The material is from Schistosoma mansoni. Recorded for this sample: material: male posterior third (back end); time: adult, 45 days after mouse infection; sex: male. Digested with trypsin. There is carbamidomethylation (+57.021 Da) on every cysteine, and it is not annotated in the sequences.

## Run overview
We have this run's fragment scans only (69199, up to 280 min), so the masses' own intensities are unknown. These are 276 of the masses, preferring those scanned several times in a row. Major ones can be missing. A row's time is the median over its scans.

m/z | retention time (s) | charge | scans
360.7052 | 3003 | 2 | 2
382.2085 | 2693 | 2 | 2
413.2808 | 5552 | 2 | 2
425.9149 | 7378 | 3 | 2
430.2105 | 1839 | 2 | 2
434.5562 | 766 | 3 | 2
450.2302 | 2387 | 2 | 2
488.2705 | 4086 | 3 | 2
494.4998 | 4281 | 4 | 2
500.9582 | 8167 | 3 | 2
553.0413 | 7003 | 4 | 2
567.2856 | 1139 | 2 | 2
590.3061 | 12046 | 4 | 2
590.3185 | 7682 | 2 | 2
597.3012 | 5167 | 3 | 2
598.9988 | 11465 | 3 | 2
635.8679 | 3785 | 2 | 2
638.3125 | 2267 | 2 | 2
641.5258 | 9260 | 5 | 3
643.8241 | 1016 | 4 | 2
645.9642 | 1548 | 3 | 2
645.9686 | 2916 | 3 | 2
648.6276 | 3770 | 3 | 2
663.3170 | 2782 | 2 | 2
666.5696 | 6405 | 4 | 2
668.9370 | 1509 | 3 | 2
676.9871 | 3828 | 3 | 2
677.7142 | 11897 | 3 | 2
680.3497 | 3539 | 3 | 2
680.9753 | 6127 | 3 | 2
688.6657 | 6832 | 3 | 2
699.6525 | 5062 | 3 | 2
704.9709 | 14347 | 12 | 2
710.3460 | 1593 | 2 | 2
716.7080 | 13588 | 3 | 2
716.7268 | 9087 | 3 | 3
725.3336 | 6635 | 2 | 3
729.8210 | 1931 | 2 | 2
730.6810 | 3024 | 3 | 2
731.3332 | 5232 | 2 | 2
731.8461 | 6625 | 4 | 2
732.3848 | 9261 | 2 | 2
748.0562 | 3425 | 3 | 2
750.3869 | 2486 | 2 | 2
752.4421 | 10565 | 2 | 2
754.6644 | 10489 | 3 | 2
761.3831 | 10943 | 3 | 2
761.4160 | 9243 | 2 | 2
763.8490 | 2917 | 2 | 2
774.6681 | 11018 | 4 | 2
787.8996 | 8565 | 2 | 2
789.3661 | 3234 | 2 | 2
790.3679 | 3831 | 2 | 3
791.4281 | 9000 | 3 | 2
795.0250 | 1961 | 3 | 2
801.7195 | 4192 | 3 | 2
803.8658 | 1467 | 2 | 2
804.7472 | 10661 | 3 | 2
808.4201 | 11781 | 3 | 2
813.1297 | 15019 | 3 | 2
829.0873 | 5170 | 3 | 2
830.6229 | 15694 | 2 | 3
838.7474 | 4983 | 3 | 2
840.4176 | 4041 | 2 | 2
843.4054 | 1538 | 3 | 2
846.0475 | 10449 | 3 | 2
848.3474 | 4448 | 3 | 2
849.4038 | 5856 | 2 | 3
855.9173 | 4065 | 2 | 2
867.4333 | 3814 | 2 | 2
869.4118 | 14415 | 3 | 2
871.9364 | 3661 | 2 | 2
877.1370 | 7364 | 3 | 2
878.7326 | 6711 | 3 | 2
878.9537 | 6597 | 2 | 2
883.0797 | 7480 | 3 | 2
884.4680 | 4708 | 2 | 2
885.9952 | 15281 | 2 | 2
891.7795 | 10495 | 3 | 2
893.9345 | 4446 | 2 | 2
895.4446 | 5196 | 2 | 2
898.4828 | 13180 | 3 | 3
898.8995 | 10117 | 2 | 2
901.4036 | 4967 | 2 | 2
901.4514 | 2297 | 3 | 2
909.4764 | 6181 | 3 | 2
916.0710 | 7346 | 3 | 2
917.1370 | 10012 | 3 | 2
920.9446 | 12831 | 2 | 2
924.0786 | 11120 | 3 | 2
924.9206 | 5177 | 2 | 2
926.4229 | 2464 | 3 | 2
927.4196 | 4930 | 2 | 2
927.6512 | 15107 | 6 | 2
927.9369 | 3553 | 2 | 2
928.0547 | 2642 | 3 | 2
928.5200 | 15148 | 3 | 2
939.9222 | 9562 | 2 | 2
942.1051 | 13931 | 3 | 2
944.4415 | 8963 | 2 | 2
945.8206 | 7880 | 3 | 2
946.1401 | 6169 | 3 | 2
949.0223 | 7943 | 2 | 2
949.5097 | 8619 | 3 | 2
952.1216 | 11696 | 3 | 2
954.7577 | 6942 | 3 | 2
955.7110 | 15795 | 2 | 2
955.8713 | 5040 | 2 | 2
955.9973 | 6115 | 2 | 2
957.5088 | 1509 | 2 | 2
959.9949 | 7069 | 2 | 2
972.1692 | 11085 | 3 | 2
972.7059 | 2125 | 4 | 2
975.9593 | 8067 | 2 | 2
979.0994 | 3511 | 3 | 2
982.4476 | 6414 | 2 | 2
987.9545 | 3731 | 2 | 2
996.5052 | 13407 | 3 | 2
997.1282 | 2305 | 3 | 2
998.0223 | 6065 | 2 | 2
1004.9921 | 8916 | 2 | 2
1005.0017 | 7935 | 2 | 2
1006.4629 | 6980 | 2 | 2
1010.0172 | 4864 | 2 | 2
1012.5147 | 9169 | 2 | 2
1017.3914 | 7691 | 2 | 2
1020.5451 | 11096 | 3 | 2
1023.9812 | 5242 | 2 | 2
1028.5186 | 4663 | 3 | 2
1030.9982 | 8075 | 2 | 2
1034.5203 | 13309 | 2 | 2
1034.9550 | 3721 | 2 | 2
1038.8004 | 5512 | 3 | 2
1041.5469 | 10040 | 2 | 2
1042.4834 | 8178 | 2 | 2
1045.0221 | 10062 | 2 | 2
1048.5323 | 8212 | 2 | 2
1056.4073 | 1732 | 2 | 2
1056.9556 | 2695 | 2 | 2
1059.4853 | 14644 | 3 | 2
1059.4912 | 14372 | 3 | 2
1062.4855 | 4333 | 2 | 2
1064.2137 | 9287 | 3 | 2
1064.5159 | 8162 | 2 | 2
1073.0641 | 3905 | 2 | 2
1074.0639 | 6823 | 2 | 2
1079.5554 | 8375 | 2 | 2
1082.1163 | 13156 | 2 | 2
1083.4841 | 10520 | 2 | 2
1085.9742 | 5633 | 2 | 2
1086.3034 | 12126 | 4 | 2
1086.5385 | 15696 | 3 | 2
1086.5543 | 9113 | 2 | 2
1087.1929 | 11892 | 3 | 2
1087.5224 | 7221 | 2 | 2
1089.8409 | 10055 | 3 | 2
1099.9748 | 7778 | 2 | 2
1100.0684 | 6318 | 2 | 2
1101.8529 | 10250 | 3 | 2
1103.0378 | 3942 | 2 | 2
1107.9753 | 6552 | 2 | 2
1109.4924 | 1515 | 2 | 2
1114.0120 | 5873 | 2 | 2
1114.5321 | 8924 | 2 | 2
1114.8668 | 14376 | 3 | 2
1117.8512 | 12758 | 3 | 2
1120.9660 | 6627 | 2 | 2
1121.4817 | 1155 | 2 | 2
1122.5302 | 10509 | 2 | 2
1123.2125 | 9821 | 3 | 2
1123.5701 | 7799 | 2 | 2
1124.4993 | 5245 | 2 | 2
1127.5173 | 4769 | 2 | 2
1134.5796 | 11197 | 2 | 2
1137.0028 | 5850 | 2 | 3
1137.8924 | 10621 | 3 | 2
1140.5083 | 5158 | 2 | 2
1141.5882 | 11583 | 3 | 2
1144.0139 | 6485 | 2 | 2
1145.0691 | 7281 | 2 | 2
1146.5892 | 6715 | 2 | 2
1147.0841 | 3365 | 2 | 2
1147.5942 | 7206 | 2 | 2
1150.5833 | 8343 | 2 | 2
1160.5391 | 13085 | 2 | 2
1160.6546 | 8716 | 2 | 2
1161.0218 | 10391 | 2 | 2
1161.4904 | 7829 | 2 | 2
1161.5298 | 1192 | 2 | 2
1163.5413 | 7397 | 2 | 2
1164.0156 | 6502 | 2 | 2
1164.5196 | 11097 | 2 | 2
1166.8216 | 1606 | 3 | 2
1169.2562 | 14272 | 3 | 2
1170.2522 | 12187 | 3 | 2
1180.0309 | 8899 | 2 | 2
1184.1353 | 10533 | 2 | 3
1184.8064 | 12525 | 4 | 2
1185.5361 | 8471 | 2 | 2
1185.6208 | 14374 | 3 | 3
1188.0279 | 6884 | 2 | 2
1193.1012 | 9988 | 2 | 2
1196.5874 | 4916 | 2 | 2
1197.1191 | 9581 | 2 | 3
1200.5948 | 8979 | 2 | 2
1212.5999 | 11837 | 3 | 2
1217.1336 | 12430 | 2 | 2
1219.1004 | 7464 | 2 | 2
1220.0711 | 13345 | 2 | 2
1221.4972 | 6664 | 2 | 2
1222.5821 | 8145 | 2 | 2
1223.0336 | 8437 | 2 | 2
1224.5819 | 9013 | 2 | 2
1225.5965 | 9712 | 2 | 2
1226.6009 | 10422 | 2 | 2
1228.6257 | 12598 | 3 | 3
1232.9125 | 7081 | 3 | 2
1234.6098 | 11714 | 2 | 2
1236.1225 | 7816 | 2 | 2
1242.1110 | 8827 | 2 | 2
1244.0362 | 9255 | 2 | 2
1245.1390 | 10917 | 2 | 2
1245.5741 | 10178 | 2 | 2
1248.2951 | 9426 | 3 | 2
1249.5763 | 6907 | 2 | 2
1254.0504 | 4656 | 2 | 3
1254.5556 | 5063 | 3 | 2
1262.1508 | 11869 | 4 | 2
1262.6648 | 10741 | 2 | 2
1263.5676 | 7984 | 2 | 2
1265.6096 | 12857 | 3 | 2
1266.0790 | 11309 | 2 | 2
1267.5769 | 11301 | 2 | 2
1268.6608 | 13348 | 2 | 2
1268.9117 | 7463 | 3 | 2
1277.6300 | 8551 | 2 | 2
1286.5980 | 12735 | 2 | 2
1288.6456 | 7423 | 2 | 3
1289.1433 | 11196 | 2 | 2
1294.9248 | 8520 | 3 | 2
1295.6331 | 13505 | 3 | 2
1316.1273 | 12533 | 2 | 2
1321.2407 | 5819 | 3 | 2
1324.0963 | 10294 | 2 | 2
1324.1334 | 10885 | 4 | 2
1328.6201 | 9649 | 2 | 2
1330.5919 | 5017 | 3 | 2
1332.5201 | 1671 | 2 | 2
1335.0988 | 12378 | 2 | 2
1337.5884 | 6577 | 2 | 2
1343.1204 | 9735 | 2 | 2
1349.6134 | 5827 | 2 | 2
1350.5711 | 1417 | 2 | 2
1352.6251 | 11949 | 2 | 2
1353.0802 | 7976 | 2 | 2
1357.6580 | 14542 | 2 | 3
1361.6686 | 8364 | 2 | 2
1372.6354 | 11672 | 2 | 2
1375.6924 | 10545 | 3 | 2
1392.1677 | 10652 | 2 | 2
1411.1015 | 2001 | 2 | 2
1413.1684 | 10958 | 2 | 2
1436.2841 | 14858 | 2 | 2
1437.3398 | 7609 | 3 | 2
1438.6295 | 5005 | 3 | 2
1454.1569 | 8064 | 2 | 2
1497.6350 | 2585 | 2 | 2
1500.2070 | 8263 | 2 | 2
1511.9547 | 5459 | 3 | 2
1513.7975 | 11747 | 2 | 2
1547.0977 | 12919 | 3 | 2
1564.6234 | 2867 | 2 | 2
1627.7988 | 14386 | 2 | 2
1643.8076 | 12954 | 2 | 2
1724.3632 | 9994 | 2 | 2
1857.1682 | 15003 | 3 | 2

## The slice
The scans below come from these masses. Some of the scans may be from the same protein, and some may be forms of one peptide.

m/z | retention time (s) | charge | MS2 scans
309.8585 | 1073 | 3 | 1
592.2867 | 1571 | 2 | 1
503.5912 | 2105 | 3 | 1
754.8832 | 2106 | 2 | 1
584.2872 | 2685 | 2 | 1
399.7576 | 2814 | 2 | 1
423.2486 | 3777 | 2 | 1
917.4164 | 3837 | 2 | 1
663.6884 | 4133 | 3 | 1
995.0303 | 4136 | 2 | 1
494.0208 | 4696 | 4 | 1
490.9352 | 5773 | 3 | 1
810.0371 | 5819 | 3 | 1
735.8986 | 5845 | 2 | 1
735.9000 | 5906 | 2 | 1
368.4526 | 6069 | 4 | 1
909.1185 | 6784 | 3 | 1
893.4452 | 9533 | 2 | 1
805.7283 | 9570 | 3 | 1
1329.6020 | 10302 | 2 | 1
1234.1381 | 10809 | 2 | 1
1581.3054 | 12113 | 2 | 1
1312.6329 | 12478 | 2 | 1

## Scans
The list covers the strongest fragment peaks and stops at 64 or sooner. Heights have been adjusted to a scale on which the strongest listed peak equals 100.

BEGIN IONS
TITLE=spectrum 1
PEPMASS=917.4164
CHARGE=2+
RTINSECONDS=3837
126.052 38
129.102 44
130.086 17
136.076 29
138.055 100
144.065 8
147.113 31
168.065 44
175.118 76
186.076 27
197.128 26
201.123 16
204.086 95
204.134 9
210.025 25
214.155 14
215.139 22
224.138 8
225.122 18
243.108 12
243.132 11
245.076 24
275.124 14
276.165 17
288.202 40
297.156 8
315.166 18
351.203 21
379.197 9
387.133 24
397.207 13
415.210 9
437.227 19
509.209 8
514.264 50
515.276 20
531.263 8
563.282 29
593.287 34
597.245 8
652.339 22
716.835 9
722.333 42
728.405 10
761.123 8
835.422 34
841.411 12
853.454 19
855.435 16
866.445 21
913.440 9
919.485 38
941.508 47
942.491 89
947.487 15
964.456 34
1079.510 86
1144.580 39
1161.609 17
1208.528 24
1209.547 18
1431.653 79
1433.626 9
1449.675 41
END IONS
Proposed peptides: {"N[Glycan:HexNAc2Hex3]VTIYFGK": "90%"}
Fragment annotation: 129.102 [y_1-H2O] | 130.086 [y_1-NH3] | 136.076 [imm. Y] | 138.055 [HexNAc fragment oxonium] | 144.065 [HexNAc fragment oxonium] | 147.113 [y_1] | 168.065 [HexNAc-2H2O oxonium] | 186.076 [HexNAc-H2O oxonium] | 204.086 [HexNAc oxonium] | 204.134 [y_2] | 297.156 [b_3-H2O] | 315.166 [b_3] | 351.203 [y_3] | 514.264 [y_4] | 941.508 [Y0] | 1144.580 [Y1]

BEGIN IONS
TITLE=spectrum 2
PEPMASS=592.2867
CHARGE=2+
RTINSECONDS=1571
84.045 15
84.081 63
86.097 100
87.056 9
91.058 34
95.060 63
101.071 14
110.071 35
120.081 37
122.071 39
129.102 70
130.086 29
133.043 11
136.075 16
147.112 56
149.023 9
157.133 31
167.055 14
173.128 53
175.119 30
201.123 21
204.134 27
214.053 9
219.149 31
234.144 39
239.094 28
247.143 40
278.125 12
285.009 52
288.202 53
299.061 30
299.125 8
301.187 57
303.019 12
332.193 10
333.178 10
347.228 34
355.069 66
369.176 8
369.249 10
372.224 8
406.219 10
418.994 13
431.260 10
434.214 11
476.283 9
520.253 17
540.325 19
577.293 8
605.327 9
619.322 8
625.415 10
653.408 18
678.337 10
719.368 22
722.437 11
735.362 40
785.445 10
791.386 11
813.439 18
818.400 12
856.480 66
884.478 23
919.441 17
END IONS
Proposed peptides: {"SITM[Oxidation]GTSSDIR": "99%"}
Fragment annotation: 86.097 [imm. L/I] | 173.128 [a_2] | 175.119 [y_1] | 201.123 [b_2] | 288.202 [y_2] | 577.293 [y_5] | 678.337 [y_6] | 735.362 [y_7] | 818.400 [y_8-CH4SO] | 919.441 [y_9-CH4SO]
Looks chimeric with: RIAQAICAPGK (2+), giving 147.112 [y_1] | 204.134 [y_2] | 301.187 [y_3] | 372.224 [y_4] | 540.325 [b_5] | 653.408 [b_6] | 813.439 [b_7] | 884.478 [b_8]

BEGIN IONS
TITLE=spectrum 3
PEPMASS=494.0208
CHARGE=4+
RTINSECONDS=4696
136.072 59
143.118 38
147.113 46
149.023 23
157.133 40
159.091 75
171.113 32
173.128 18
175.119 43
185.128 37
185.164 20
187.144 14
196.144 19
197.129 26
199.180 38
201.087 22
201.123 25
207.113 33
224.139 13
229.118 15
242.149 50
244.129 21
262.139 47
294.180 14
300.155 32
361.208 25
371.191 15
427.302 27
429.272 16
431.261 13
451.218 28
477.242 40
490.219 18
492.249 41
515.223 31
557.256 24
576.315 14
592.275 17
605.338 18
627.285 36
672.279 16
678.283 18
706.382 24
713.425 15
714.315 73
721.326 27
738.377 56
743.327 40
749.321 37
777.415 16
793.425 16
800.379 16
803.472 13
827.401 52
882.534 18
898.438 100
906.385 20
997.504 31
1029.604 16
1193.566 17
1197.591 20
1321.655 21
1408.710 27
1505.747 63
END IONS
Proposed peptides: {"IQIIPSKEDDKTIMVDK": "99%"}
Fragment annotation: 147.113 [y_1] | 224.139 [b_2-H2O] | 242.149 [b_2] | 244.129 [y_2-H2O] | 262.139 [y_2] | 361.208 [y_3] | 492.249 [y_4] | 557.256 [internal PSKED] | 605.338 [y_5] | 672.279 [internal PSKEDD] | 706.382 [y_6] | 1193.566 [y_10] | 1321.655 [y_11] | 1408.710 [y_12] | 1505.747 [y_13]
Looks chimeric with: LAVAEVALSHAEDR (3+), giving 175.119 [y_1] | 185.128 [b_2] | 627.285 [y_5] | 714.315 [y_6] | 827.401 [y_7] | 898.438 [y_8] | 997.504 [y_9] | 1197.591 [y_11]

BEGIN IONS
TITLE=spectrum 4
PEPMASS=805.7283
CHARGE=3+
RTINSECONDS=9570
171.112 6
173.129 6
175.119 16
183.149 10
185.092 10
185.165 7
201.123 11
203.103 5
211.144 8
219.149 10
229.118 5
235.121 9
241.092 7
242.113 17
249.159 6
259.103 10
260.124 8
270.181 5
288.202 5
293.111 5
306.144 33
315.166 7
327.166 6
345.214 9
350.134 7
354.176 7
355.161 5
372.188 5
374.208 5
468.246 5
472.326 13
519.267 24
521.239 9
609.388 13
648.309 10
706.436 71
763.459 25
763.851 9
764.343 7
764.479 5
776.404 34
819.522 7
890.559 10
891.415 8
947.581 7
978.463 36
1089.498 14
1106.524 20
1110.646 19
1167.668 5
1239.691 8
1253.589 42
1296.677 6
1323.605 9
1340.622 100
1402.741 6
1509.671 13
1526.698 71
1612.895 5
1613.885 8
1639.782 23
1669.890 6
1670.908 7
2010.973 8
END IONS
Proposed peptides: {"TGFVGNSLLWSFQSDKEGWTR": "99%"}
Fragment annotation: 173.129 [internal SL-CO] | 175.119 [y_1] | 201.123 [internal SL] | 241.092 [internal GNS-H2O] | 259.103 [internal GNS] | 306.144 [b_3] | 315.166 [internal NSL] | 372.188 [internal GNSL] | 519.267 [y_4] | 648.309 [y_5] | 763.851 [y_12++] | 978.463 [y_8] | 1089.498 [y_9-NH3] | 1106.524 [y_9] | 1253.589 [y_10] | 1323.605 [y_11-NH3] | 1340.622 [y_11] | 1509.671 [y_12-NH3] | 1526.698 [y_12] | 1639.782 [b_15] | 2010.973 [y_17]

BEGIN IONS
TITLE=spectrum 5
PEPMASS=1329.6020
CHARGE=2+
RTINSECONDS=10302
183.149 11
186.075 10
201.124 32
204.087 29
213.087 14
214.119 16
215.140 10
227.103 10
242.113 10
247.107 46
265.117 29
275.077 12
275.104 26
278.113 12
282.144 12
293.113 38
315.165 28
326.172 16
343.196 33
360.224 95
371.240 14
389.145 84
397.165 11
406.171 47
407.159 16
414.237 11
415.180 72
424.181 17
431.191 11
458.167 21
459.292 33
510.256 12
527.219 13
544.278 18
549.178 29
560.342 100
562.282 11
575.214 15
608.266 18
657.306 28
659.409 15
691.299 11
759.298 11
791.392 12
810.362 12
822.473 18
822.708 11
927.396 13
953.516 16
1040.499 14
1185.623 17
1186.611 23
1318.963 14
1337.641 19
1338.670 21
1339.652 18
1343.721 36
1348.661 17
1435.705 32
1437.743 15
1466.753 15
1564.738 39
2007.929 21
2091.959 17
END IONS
Proposed peptides: {"EYNCPTTDLESYTFDYVTVNVK": "99%"}
Fragment annotation: 201.124 [internal VT] | 214.119 [internal VN] | 265.117 [a_2] | 275.104 [b_2-H2O] | 278.113 [internal YN] | 293.113 [b_2] | 315.165 [internal TVN] | 343.196 [y_3-NH3] | 360.224 [y_3] | 389.145 [b_3-H2O] | 407.159 [b_3] | 414.237 [internal VTVN] | 415.180 [internal PTTD] | 459.292 [y_4] | 549.178 [b_4-H2O] | 560.342 [y_5] | 657.306 [internal PTTDLE] | 659.409 [y_6] | 822.473 [y_7] | 1185.623 [y_10] | 1435.705 [y_12] | 1564.738 [y_13]

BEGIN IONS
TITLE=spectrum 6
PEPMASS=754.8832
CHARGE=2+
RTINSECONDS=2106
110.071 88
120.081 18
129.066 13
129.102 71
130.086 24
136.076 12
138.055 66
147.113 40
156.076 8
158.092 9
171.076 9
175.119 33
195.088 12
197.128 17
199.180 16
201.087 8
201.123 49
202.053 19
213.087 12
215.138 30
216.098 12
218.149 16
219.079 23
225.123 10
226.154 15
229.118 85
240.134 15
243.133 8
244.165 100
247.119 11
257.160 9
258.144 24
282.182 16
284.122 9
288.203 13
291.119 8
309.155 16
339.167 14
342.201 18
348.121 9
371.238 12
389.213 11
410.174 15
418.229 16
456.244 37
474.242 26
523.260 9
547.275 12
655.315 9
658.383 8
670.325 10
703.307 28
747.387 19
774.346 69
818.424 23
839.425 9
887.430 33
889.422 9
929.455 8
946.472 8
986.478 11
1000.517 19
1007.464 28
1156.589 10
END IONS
Proposed peptides: {"NTHGLFHAELNQK": "99%"}
Fragment annotation: 110.071 [imm. H] | 120.081 [imm. F] | 129.102 [y_1-H2O] | 130.086 [y_1-NH3] | 147.113 [y_1] | 216.098 [b_2] | 257.160 [y_2-H2O] | 258.144 [y_2-NH3] | 389.213 [y_3] | 410.174 [b_4] | 523.260 [b_5] | 670.325 [b_6] | 839.425 [y_7] | 1007.464 [b_9] | 1156.589 [y_10]
Looks chimeric with: AM[Oxidation]ESQQASLEAEAK (2+), giving 218.149 [y_2] | 219.079 [b_2] | 348.121 [b_3] | 418.229 [y_4] | 747.387 [y_7] | 818.424 [y_8]

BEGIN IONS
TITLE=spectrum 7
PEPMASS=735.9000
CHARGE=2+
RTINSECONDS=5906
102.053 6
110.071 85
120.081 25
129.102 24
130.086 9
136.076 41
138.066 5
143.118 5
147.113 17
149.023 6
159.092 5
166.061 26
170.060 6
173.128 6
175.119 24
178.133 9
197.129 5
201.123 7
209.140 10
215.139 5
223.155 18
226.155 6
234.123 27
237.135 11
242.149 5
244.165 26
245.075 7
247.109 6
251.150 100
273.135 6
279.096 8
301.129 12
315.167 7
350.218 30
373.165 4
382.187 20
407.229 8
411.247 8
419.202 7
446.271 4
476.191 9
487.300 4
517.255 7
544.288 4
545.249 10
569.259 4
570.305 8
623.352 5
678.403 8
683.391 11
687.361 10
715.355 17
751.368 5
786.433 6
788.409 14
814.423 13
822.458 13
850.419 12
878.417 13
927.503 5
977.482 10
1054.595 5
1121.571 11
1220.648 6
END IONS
Proposed peptides: {"LHVYGLPFHYPK": "99%"}
Fragment annotation: 110.071 [imm. H] | 120.081 [imm. F] | 129.102 [y_1-H2O] | 130.086 [y_1-NH3] | 136.076 [imm. Y] | 147.113 [y_1] | 209.140 [internal HV-CO] | 223.155 [a_2] | 226.155 [y_2-H2O] | 237.135 [internal HV] | 244.165 [y_2] | 251.150 [b_2] | 273.135 [internal HY-CO] | 301.129 [internal HY] | 350.218 [b_3] | 382.187 [internal PFH] | 407.229 [y_3] | 544.288 [y_4] | 545.249 [internal PFHY] | 570.305 [b_5] | 683.391 [b_6] | 788.409 [y_6] | 927.503 [b_8] | 1121.571 [y_9] | 1220.648 [y_10]

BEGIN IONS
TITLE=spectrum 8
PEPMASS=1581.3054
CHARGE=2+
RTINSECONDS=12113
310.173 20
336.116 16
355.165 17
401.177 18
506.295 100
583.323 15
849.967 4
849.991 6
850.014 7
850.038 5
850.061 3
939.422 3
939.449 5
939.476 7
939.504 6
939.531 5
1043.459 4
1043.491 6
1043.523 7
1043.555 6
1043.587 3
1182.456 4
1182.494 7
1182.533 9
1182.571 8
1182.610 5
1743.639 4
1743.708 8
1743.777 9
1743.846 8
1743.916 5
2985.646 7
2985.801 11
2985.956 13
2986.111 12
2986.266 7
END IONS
Proposed peptides: {"TNANIEEISVQAFPGINVGSDLWSIPVYK": "60%"}
Fragment annotation: 310.173 [y_2] | 401.177 [b_4] | 506.295 [y_4] | 1182.571 [b_11-NH3]

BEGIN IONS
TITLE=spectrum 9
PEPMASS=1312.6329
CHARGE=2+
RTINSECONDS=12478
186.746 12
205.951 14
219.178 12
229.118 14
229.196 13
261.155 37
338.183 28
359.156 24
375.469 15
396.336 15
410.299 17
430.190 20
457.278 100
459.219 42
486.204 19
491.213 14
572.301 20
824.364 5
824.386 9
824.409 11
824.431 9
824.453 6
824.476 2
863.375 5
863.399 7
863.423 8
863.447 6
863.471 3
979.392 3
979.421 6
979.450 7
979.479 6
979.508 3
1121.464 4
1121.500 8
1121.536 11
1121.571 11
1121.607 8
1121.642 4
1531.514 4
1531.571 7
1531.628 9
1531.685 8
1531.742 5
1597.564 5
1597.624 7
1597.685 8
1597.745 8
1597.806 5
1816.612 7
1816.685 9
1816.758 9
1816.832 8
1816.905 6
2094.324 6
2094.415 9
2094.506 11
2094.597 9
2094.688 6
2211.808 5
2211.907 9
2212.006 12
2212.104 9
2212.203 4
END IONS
Proposed peptides: {"TQEAQSGPLWYAMESLIFDPVNK": "60%"}
Fragment annotation: 261.155 [y_2] | 359.156 [b_3] | 430.190 [b_4] | 457.278 [y_4] | 459.219 [internal FDPV] | 572.301 [y_5]

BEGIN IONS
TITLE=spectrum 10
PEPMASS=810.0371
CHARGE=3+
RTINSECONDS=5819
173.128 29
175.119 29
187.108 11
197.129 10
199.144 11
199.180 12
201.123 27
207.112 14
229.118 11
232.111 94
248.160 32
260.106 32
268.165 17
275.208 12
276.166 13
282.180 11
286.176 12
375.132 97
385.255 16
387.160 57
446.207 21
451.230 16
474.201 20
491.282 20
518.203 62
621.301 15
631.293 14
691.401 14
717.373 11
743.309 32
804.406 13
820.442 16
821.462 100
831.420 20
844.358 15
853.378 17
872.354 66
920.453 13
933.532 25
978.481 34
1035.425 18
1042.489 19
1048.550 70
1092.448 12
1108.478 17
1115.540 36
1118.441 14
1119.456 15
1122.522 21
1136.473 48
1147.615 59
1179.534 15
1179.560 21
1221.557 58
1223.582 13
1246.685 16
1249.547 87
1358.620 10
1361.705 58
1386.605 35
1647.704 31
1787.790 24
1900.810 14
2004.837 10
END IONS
Proposed peptides: {"RDDMPQEYTLHFNGM[Oxidation]ESLTK": "99%"}
Fragment annotation: 248.160 [y_2] | 387.160 [b_3] | 518.203 [b_4] | 717.373 [y_7-CH4SO] | 743.309 [b_6] | 831.420 [y_8-CH4SO] | 844.358 [b_14-NH3++] | 872.354 [b_7] | 978.481 [y_9-CH4SO] | 1035.425 [b_8] | 1042.489 [y_9] | 1115.540 [y_10-CH4SO] | 1118.441 [b_9-H2O] | 1119.456 [b_9-NH3] | 1136.473 [b_9] | 1179.534 [y_10] | 1221.557 [a_10] | 1249.547 [b_10] | 1358.620 [a_11] | 1386.605 [b_11] | 1647.704 [b_13]

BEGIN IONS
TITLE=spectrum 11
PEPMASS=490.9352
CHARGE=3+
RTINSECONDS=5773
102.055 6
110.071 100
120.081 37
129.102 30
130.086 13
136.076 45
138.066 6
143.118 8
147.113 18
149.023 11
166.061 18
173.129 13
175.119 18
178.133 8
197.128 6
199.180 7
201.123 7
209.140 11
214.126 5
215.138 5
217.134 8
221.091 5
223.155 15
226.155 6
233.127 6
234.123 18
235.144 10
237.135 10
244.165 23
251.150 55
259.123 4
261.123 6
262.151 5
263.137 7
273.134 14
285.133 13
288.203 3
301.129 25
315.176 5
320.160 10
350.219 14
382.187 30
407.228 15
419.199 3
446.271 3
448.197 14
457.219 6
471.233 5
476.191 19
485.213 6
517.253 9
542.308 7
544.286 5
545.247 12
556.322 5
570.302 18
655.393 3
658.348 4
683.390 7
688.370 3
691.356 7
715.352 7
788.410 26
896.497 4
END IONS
The same neutral mass as scan 7, at another charge, but 2 min earlier. The peaks in common include scan 7's b_3, b_5, b_6, y_1, y_2, y_3, y_4 and y_6.
Proposed peptides: {"LHVYGLPFHYPK": "99%"}
Fragment annotation: 110.071 [imm. H] | 120.081 [imm. F] | 129.102 [y_1-H2O] | 130.086 [y_1-NH3] | 136.076 [imm. Y] | 147.113 [y_1] | 209.140 [internal HV-CO] | 221.091 [internal YG] | 223.155 [a_2] | 226.155 [y_2-H2O] | 233.127 [internal YP-CO] | 235.144 [internal VY-CO] | 237.135 [internal HV] | 244.165 [y_2] | 251.150 [b_2] | 261.123 [internal YP] | 263.137 [internal VY] | 273.134 [internal HY-CO] | 285.133 [internal FH] | 301.129 [internal HY] | 320.160 [internal VYG] | 350.219 [b_3] | 382.187 [internal PFH] | 407.228 [y_3] | 448.197 [internal FHY] | 457.219 [internal HVYG] | 542.308 [a_5] | 544.286 [y_4] | 545.247 [internal PFHY] | 570.302 [b_5] | 655.393 [a_6] | 683.390 [b_6] | 691.356 [y_5] | 788.410 [y_6]

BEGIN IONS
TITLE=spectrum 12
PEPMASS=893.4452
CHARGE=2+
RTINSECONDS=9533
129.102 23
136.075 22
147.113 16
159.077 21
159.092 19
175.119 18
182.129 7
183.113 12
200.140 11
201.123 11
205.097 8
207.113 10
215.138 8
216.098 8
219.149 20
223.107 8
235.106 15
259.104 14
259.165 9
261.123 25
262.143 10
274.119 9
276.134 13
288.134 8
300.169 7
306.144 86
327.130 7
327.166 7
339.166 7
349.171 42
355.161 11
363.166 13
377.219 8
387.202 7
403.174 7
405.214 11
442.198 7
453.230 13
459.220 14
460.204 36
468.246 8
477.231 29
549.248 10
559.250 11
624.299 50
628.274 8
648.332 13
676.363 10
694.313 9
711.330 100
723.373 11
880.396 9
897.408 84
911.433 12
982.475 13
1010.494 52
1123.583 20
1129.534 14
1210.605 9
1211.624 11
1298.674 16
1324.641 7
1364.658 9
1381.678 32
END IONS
Against scan 4, the neutral mass is about 629.29 Da lighter. Shared peaks include that scan's b_3. Shifted by that mass: that scan's y_8 to 349.171 (y_3 here), y_9 to 477.231 (y_4 here), y_10 to 624.299 (y_5 here), y_11 to 711.330 (y_6 here), y_12 to 897.408 (y_7 here).
Proposed peptides: {"TGFVGNSLLWSFQSDK": "99%"}
Fragment annotation: 129.102 [y_1-H2O] | 147.113 [y_1] | 159.077 [b_2] | 159.092 [imm. W] | 183.113 [internal SL-H2O] | 201.123 [internal SL] | 205.097 [internal GF] | 207.113 [internal SF-CO] | 216.098 [internal QS] | 235.106 [internal SF] | 259.104 [internal GNS] | 262.143 [y_2] | 274.119 [internal WS] | 276.134 [internal FQ] | 288.134 [b_3-H2O] | 300.169 [internal LW] | 306.144 [b_3] | 349.171 [y_3] | 363.166 [internal SFQ] | 377.219 [a_4] | 387.202 [b_4-H2O] | 405.214 [b_4] | 459.220 [y_4-H2O] | 460.204 [y_4-NH3] | 477.231 [y_4] | 549.248 [internal WSFQ] | 559.250 [b_6-NH3] | 624.299 [y_5] | 694.313 [y_6-NH3] | 711.330 [y_6] | 880.396 [y_7-NH3] | 897.408 [y_7] | 1010.494 [y_8] | 1123.583 [y_9] | 1210.605 [y_10] | 1324.641 [y_11] | 1364.658 [y_12-NH3] | 1381.678 [y_12]

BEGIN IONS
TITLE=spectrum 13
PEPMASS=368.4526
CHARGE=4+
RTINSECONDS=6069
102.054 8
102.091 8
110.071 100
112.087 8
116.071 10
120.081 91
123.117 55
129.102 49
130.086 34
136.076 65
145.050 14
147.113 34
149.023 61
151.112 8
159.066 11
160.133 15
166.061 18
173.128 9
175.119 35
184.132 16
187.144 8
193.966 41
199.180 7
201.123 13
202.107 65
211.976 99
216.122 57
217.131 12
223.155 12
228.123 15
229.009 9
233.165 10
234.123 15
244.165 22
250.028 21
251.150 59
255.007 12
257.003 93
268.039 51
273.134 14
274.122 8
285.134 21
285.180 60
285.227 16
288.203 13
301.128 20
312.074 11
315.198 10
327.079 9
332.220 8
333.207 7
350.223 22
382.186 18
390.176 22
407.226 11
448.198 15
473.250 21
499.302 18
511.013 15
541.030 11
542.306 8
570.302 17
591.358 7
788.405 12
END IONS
The same neutral mass as scan 11, at another charge, but 5 min later. The peaks in common include scan 11's b_2, b_5, y_1, y_2, y_3 and y_6.
Proposed peptides: {"LHVYGLPFHYPK": "99%"}
Fragment annotation: 110.071 [imm. H] | 120.081 [imm. F] | 129.102 [y_1-H2O] | 130.086 [y_1-NH3] | 136.076 [imm. Y] | 147.113 [y_1] | 223.155 [a_2] | 244.165 [y_2] | 251.150 [b_2] | 382.186 [internal PFH] | 407.226 [y_3] | 448.198 [internal FHY] | 542.306 [a_5] | 570.302 [b_5] | 788.405 [y_6]

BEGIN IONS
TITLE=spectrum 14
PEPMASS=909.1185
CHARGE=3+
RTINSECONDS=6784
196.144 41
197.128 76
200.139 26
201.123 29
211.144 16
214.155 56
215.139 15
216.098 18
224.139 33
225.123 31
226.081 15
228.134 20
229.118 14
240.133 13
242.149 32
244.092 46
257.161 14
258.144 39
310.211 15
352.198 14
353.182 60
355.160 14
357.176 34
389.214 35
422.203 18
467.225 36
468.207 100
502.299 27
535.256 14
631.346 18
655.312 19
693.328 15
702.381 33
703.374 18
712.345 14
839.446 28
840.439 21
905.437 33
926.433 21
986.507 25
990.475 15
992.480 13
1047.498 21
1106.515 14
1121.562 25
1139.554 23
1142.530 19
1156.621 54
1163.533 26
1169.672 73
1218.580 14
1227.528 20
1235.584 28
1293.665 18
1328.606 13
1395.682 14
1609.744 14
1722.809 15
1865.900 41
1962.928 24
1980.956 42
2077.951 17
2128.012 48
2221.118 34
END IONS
Proposed peptides: {"QLQDLFDNDKNTHGLFHAELNQK": "99%"}
Fragment annotation: 200.139 [internal LN-CO] | 201.123 [internal DL-CO] | 214.155 [a_2] | 216.098 [internal NT] | 224.139 [b_2-H2O] | 225.123 [b_2-NH3] | 228.134 [internal LN] | 229.118 [internal DL] | 242.149 [b_2] | 244.092 [internal QD] | 257.161 [y_2-H2O] | 258.144 [y_2-NH3] | 352.198 [b_3-H2O] | 353.182 [b_3-NH3] | 357.176 [internal LQD] | 389.214 [y_3] | 467.225 [b_4-H2O] | 468.207 [b_4-NH3] | 502.299 [y_4] | 631.346 [y_5] | 702.381 [y_6] | 839.446 [y_7] | 986.507 [y_8] | 1156.621 [y_10] | 1293.665 [y_11] | 1609.744 [b_14-NH3] | 1722.809 [b_15-NH3] | 1865.900 [y_16] | 1962.928 [y_17-H2O] | 1980.956 [y_17] | 2077.951 [b_18-NH3] | 2128.012 [y_18]

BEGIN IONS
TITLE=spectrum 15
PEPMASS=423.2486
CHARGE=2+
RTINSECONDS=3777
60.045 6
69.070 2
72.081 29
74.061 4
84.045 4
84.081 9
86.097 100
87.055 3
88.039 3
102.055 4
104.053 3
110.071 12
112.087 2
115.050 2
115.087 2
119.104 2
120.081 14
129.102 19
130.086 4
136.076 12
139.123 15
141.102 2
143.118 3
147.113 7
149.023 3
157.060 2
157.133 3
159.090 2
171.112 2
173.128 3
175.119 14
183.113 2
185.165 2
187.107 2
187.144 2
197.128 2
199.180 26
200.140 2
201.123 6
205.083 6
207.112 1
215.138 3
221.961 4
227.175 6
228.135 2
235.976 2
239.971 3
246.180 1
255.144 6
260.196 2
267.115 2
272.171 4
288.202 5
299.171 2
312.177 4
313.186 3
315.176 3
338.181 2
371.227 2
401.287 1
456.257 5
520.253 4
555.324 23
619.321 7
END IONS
Proposed peptides: {"LIVTM[Oxidation]PR": "98%"}
Fragment annotation: 72.081 [imm. V] | 74.061 [imm. T] | 86.097 [imm. L/I] | 104.053 [imm. M] | 112.087 [imm. R-NH3] | 173.128 [internal VT-CO] | 175.119 [y_1] | 183.113 [internal VT-H2O] | 199.180 [a_2] | 201.123 [internal VT] | 227.175 [b_2] | 255.144 [y_2-NH3] | 272.171 [y_2] | 456.257 [y_4-CH4SO] | 520.253 [y_4] | 555.324 [y_5-CH4SO] | 619.321 [y_5]

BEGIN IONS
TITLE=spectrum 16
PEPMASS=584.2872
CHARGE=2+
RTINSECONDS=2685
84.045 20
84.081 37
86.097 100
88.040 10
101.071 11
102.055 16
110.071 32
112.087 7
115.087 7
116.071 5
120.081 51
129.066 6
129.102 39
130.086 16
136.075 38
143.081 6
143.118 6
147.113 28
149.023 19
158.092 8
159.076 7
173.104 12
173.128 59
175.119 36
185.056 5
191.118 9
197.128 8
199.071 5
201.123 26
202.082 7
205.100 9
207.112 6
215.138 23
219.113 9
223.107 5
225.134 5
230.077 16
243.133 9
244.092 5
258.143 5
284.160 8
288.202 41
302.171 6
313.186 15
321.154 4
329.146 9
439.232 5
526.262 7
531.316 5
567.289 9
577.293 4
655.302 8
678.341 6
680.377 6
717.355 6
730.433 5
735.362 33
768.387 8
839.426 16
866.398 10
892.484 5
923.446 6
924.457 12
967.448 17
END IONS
Relative to scan 2, the neutral mass is about 16.00 Da lighter. Shared peaks include scan 2's b_2, y_1, y_2, y_5, y_6 and y_7.
Proposed peptides: {"SITMGTSSDIR": "99%"}
Fragment annotation: 86.097 [imm. L/I] | 88.040 [imm. D] | 112.087 [imm. R-NH3] | 158.092 [y_1-NH3] | 173.128 [a_2] | 175.119 [y_1] | 201.123 [b_2] | 284.160 [b_3-H2O] | 288.202 [y_2] | 302.171 [b_3] | 577.293 [y_5] | 678.341 [y_6] | 717.355 [y_7-H2O] | 735.362 [y_7] | 866.398 [y_8] | 967.448 [y_9]

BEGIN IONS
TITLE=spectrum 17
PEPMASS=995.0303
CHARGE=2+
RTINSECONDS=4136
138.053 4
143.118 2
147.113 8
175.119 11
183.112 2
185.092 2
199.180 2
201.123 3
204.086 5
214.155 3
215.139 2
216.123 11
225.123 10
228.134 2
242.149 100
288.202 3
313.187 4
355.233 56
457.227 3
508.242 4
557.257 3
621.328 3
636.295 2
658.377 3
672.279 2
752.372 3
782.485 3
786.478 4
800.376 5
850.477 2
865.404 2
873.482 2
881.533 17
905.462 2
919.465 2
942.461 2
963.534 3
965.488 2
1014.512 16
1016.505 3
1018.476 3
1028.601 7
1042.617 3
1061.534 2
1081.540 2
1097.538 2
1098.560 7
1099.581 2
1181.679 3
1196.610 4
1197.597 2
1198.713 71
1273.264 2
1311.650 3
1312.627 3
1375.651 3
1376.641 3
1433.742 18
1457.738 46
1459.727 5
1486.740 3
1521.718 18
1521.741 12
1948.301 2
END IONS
Compared with scan 3, the neutral mass is about 15.99 Da heavier. The peaks in common include scan 3's b_2 and y_1. Shifted by that mass: scan 3's y_4 to 508.242, y_5 to 621.328, y_13 to 1521.741.
Proposed peptides: {"IQIIPSKEDDKTIM[Oxidation]VDK": "99%"}
Fragment annotation: 147.113 [y_1] | 214.155 [a_2] | 225.123 [b_2-NH3] | 242.149 [b_2] | 313.187 [internal PSK] | 355.233 [b_3] | 508.242 [y_4] | 557.257 [internal PSKED] | 621.328 [y_5] | 658.377 [y_6-CH4SO] | 672.279 [internal PSKEDD] | 752.372 [y_13-H2O++] | 965.488 [y_8] | 1457.738 [y_13-CH4SO] | 1521.741 [y_13]

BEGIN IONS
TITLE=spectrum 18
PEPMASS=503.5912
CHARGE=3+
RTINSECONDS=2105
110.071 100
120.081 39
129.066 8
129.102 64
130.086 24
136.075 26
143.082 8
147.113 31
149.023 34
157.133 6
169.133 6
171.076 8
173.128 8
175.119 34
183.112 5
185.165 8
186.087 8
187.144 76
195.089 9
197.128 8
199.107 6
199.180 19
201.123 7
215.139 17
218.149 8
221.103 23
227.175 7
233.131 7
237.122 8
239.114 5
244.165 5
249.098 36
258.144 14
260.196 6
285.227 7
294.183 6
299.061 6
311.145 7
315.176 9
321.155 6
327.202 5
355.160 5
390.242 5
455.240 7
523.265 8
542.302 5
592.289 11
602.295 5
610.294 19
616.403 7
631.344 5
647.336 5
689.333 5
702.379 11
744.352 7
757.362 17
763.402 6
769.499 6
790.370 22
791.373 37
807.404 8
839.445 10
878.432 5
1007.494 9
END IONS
Same neutral mass as scan 6, at another charge and at about the same time. The peaks in common include that scan's b_5, y_1 and y_7.
Proposed peptides: {"NTHGLFHAELNQK": "99%"}
Fragment annotation: 110.071 [imm. H] | 120.081 [imm. F] | 129.102 [y_1-H2O] | 130.086 [y_1-NH3] | 147.113 [y_1] | 258.144 [y_2-NH3] | 455.240 [internal HGLF] | 523.265 [b_5] | 631.344 [y_5] | 647.336 [y_11++] | 702.379 [y_6] | 790.370 [b_7-NH3] | 807.404 [b_7] | 839.445 [y_7] | 878.432 [b_8]

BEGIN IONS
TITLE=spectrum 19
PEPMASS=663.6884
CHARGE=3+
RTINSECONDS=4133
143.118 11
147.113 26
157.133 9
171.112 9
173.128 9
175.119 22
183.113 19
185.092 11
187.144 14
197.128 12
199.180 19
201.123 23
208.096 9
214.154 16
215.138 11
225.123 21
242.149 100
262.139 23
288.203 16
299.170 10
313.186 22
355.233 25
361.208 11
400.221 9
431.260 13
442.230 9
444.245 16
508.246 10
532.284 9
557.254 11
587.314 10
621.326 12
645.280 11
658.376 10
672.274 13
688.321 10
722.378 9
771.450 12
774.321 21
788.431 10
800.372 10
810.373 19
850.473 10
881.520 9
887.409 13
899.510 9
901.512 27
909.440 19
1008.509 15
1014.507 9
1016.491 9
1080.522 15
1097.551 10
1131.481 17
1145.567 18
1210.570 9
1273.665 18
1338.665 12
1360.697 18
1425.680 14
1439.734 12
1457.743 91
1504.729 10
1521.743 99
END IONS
Same neutral mass as scan 17, in a different charge state and at about the same time. Recurring here: that scan's b_2, b_3, y_1, y_4, y_5 and y_13.
Proposed peptides: {"IQIIPSKEDDKTIM[Oxidation]VDK": "99%"}
Fragment annotation: 147.113 [y_1] | 214.154 [a_2] | 225.123 [b_2-NH3] | 242.149 [b_2] | 262.139 [y_2] | 313.186 [internal PSK] | 355.233 [b_3] | 361.208 [y_3] | 442.230 [internal PSKE] | 444.245 [y_4-CH4SO] | 508.246 [y_4] | 557.254 [internal PSKED] | 621.326 [y_5] | 658.376 [y_6-CH4SO] | 722.378 [y_6] | 850.473 [y_7] | 1080.522 [y_9] | 1145.567 [y_10-CH4SO] | 1273.665 [y_11-CH4SO] | 1360.697 [y_12-CH4SO] | 1457.743 [y_13-CH4SO] | 1504.729 [y_13-NH3] | 1521.743 [y_13]

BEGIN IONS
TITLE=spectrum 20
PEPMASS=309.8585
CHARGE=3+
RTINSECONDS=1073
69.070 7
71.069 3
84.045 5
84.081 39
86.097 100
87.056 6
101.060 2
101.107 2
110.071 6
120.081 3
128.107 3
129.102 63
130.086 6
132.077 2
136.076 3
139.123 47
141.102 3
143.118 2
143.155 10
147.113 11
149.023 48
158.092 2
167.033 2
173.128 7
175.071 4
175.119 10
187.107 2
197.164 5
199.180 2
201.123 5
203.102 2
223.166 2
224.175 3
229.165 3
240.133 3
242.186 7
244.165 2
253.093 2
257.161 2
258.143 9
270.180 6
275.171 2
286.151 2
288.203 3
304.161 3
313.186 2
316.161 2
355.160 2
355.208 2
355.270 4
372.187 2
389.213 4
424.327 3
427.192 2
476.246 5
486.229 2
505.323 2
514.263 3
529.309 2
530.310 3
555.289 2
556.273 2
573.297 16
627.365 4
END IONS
Proposed peptides: {"IKLPSNQK": "99%"}
Fragment annotation: 84.045 [imm. Q-NH3] | 84.081 [imm. K-NH3] | 86.097 [imm. L/I] | 87.056 [imm. N] | 101.107 [imm. K] | 129.102 [y_1-H2O] | 130.086 [y_1-NH3] | 147.113 [y_1] | 224.175 [b_2-H2O] | 242.186 [b_2] | 257.161 [y_2-H2O] | 258.143 [y_2-NH3] | 270.180 [b_5++] | 275.171 [y_2] | 355.270 [b_3] | 372.187 [y_3-NH3] | 389.213 [y_3] | 427.192 [internal PSNQ] | 476.246 [y_4] | 555.289 [y_5-H2O] | 556.273 [y_5-NH3] | 573.297 [y_5]

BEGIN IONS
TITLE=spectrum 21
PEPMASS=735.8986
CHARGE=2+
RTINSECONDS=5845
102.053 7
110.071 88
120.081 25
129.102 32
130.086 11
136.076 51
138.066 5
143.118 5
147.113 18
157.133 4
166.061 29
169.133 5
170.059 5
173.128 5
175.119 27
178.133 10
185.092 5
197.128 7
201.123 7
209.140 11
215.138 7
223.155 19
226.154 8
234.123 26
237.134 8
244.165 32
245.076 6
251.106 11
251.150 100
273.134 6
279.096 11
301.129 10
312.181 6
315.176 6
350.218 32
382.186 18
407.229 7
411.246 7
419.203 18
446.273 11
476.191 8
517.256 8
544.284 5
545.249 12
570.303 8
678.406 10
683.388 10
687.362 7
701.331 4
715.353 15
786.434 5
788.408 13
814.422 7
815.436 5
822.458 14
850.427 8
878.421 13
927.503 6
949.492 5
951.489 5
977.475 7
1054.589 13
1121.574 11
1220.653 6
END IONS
Same neutral mass as scan 11, in a different charge state. Shared peaks include that scan's b_3, b_5, b_6, y_1, y_2, y_3, y_4 and y_6.
Proposed peptides: {"LHVYGLPFHYPK": "99%"}
Fragment annotation: 110.071 [imm. H] | 120.081 [imm. F] | 129.102 [y_1-H2O] | 130.086 [y_1-NH3] | 136.076 [imm. Y] | 147.113 [y_1] | 209.140 [internal HV-CO] | 223.155 [a_2] | 226.154 [y_2-H2O] | 237.134 [internal HV] | 244.165 [y_2] | 251.150 [b_2] | 273.134 [internal HY-CO] | 301.129 [internal HY] | 350.218 [b_3] | 382.186 [internal PFH] | 407.229 [y_3] | 544.284 [y_4] | 545.249 [internal PFHY] | 570.303 [b_5] | 683.388 [b_6] | 788.408 [y_6] | 927.503 [b_8] | 1121.574 [y_9] | 1220.653 [y_10]

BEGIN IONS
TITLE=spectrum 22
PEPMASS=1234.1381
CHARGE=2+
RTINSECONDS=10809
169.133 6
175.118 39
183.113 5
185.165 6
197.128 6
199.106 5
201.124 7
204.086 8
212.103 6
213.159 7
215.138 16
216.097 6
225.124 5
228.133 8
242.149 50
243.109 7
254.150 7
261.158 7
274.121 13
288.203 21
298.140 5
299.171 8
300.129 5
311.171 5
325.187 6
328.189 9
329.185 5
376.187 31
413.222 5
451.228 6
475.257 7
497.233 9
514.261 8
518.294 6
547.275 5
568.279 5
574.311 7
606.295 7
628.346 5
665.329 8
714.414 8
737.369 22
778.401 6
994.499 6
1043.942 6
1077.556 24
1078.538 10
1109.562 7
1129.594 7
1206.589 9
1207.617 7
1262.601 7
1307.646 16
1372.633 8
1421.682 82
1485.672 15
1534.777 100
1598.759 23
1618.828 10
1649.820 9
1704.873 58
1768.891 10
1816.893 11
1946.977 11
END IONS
Proposed peptides: {"IQLTNQGIINTEFSEIM[Oxidation]TELR with an M+1 precursor": "90%", "IQLTN[Deamidated]QGIINTEFSEIM[Oxidation]TELR": "5%"}
Either deamidation, or the instrument picked a heavier isotope.
Fragment annotation, assuming the first: 175.118 [y_1] | 225.124 [b_2-NH3] | 242.149 [b_2] | 288.203 [y_2] | 299.171 [internal QGI] | 300.129 [internal NQG] | 518.294 [y_4] | 665.329 [y_5] | 714.414 [y_6-CH4SO] | 778.401 [y_6] | 994.499 [y_8] | 1077.556 [y_9-CH4SO] | 1307.646 [y_11-CH4SO] | 1421.682 [y_12-CH4SO] | 1485.672 [y_12] | 1534.777 [y_13-CH4SO] | 1598.759 [y_13] | 1704.873 [y_15-CH4SO] | 1768.891 [y_15] | 1946.977 [y_17-CH4SO]

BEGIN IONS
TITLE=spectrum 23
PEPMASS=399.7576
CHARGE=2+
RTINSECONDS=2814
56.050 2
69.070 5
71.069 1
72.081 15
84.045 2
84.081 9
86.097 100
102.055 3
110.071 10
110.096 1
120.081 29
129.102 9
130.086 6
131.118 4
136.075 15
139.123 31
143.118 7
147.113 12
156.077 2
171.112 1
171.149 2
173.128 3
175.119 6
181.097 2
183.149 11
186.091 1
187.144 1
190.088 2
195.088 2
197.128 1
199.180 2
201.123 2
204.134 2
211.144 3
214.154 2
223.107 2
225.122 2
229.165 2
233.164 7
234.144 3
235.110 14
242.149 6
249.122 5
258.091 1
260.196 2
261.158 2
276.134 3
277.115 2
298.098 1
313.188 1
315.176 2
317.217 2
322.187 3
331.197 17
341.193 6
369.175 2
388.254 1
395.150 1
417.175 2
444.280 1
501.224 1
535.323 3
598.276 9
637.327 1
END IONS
Compared with scan 3, this peptide measures about 1174.55 Da lighter. Recurring here: that scan's b_2 and y_1. Shifted by that mass: scan 3's y_13 to 331.197 (y_3 here).
Proposed peptides: {"IQIIPSK": "99%"}
Fragment annotation: 84.045 [imm. Q-NH3] | 84.081 [imm. K-NH3] | 86.097 [imm. L/I] | 129.102 [y_1-H2O] | 130.086 [y_1-NH3] | 147.113 [y_1] | 214.154 [a_2] | 225.122 [b_2-NH3] | 234.144 [y_2] | 242.149 [b_2] | 313.188 [y_3-H2O] | 331.197 [y_3] | 444.280 [y_4]

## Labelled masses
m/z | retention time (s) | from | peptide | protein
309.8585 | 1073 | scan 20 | IKLPSNQK | 200-kDa GPI-anchored surface glycoprotein (A0A3Q0KCT5)
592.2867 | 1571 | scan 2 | SITM[Oxidation]GTSSDIR | 200-kDa GPI-anchored surface glycoprotein (A0A3Q0KCT5)
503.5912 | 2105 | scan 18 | NTHGLFHAELNQK | 200-kDa GPI-anchored surface glycoprotein (A0A3Q0KCT5)
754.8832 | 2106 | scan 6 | NTHGLFHAELNQK | 200-kDa GPI-anchored surface glycoprotein (A0A3Q0KCT5)
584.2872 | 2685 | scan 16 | SITMGTSSDIR | 200-kDa GPI-anchored surface glycoprotein (A0A3Q0KCT5)
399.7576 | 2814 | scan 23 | IQIIPSK | 200-kDa GPI-anchored surface glycoprotein (A0A3Q0KCT5)
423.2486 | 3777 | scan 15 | LIVTM[Oxidation]PR | 200-kDa GPI-anchored surface glycoprotein (A0A3Q0KCT5)
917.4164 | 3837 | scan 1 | N[Glycan:HexNAc2Hex3]VTIYFGK | 200-kDa GPI-anchored surface glycoprotein (A0A3Q0KCT5)
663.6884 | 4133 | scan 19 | IQIIPSKEDDKTIM[Oxidation]VDK | 200-kDa GPI-anchored surface glycoprotein (A0A3Q0KCT5)
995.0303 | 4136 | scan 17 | IQIIPSKEDDKTIM[Oxidation]VDK | 200-kDa GPI-anchored surface glycoprotein (A0A3Q0KCT5)
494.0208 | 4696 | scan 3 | IQIIPSKEDDKTIMVDK | 200-kDa GPI-anchored surface glycoprotein (A0A3Q0KCT5)
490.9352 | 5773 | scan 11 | LHVYGLPFHYPK | 200-kDa GPI-anchored surface glycoprotein (A0A3Q0KCT5)
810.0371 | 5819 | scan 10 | RDDMPQEYTLHFNGM[Oxidation]ESLTK | 200-kDa GPI-anchored surface glycoprotein (A0A3Q0KCT5)
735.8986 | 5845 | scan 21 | LHVYGLPFHYPK | 200-kDa GPI-anchored surface glycoprotein (A0A3Q0KCT5)
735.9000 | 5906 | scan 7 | LHVYGLPFHYPK | 200-kDa GPI-anchored surface glycoprotein (A0A3Q0KCT5)
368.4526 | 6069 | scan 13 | LHVYGLPFHYPK | 200-kDa GPI-anchored surface glycoprotein (A0A3Q0KCT5)
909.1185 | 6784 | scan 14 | QLQDLFDNDKNTHGLFHAELNQK | 200-kDa GPI-anchored surface glycoprotein (A0A3Q0KCT5)
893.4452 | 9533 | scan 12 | TGFVGNSLLWSFQSDK | 200-kDa GPI-anchored surface glycoprotein (A0A3Q0KCT5)
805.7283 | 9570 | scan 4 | TGFVGNSLLWSFQSDKEGWTR | 200-kDa GPI-anchored surface glycoprotein (A0A3Q0KCT5)
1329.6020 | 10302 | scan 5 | EYNCPTTDLESYTFDYVTVNVK | 200-kDa GPI-anchored surface glycoprotein (A0A3Q0KCT5)
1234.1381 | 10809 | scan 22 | IQLTNQGIINTEFSEIM[Oxidation]TELR with an M+1 precursor | 200-kDa GPI-anchored surface glycoprotein (A0A3Q0KCT5)
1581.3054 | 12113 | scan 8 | TNANIEEISVQAFPGINVGSDLWSIPVYK (uncertain) | 200-kDa GPI-anchored surface glycoprotein (A0A3Q0KCT5), if the peptide is right
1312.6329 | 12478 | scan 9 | TQEAQSGPLWYAMESLIFDPVNK (uncertain) | 200-kDa GPI-anchored surface glycoprotein (A0A3Q0KCT5), if the peptide is right

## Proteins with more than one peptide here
- Scans 1, 2, 3, 4, 5, 6, 7, 10, 11, 12, 13, 14, 15, 16, 17, 18, 19, 20, 21, 22 and 23: 14 peptides of 200-kDa GPI-anchored surface glycoprotein (A0A3Q0KCT5). These scans cover residues 45-67, 138-158, 227-234, 248-267, 290-311, 316-344, 409-429, 438-444, 820-827 and 958-968 of its 1679 residues. Scans 8 and 9 may belong here too.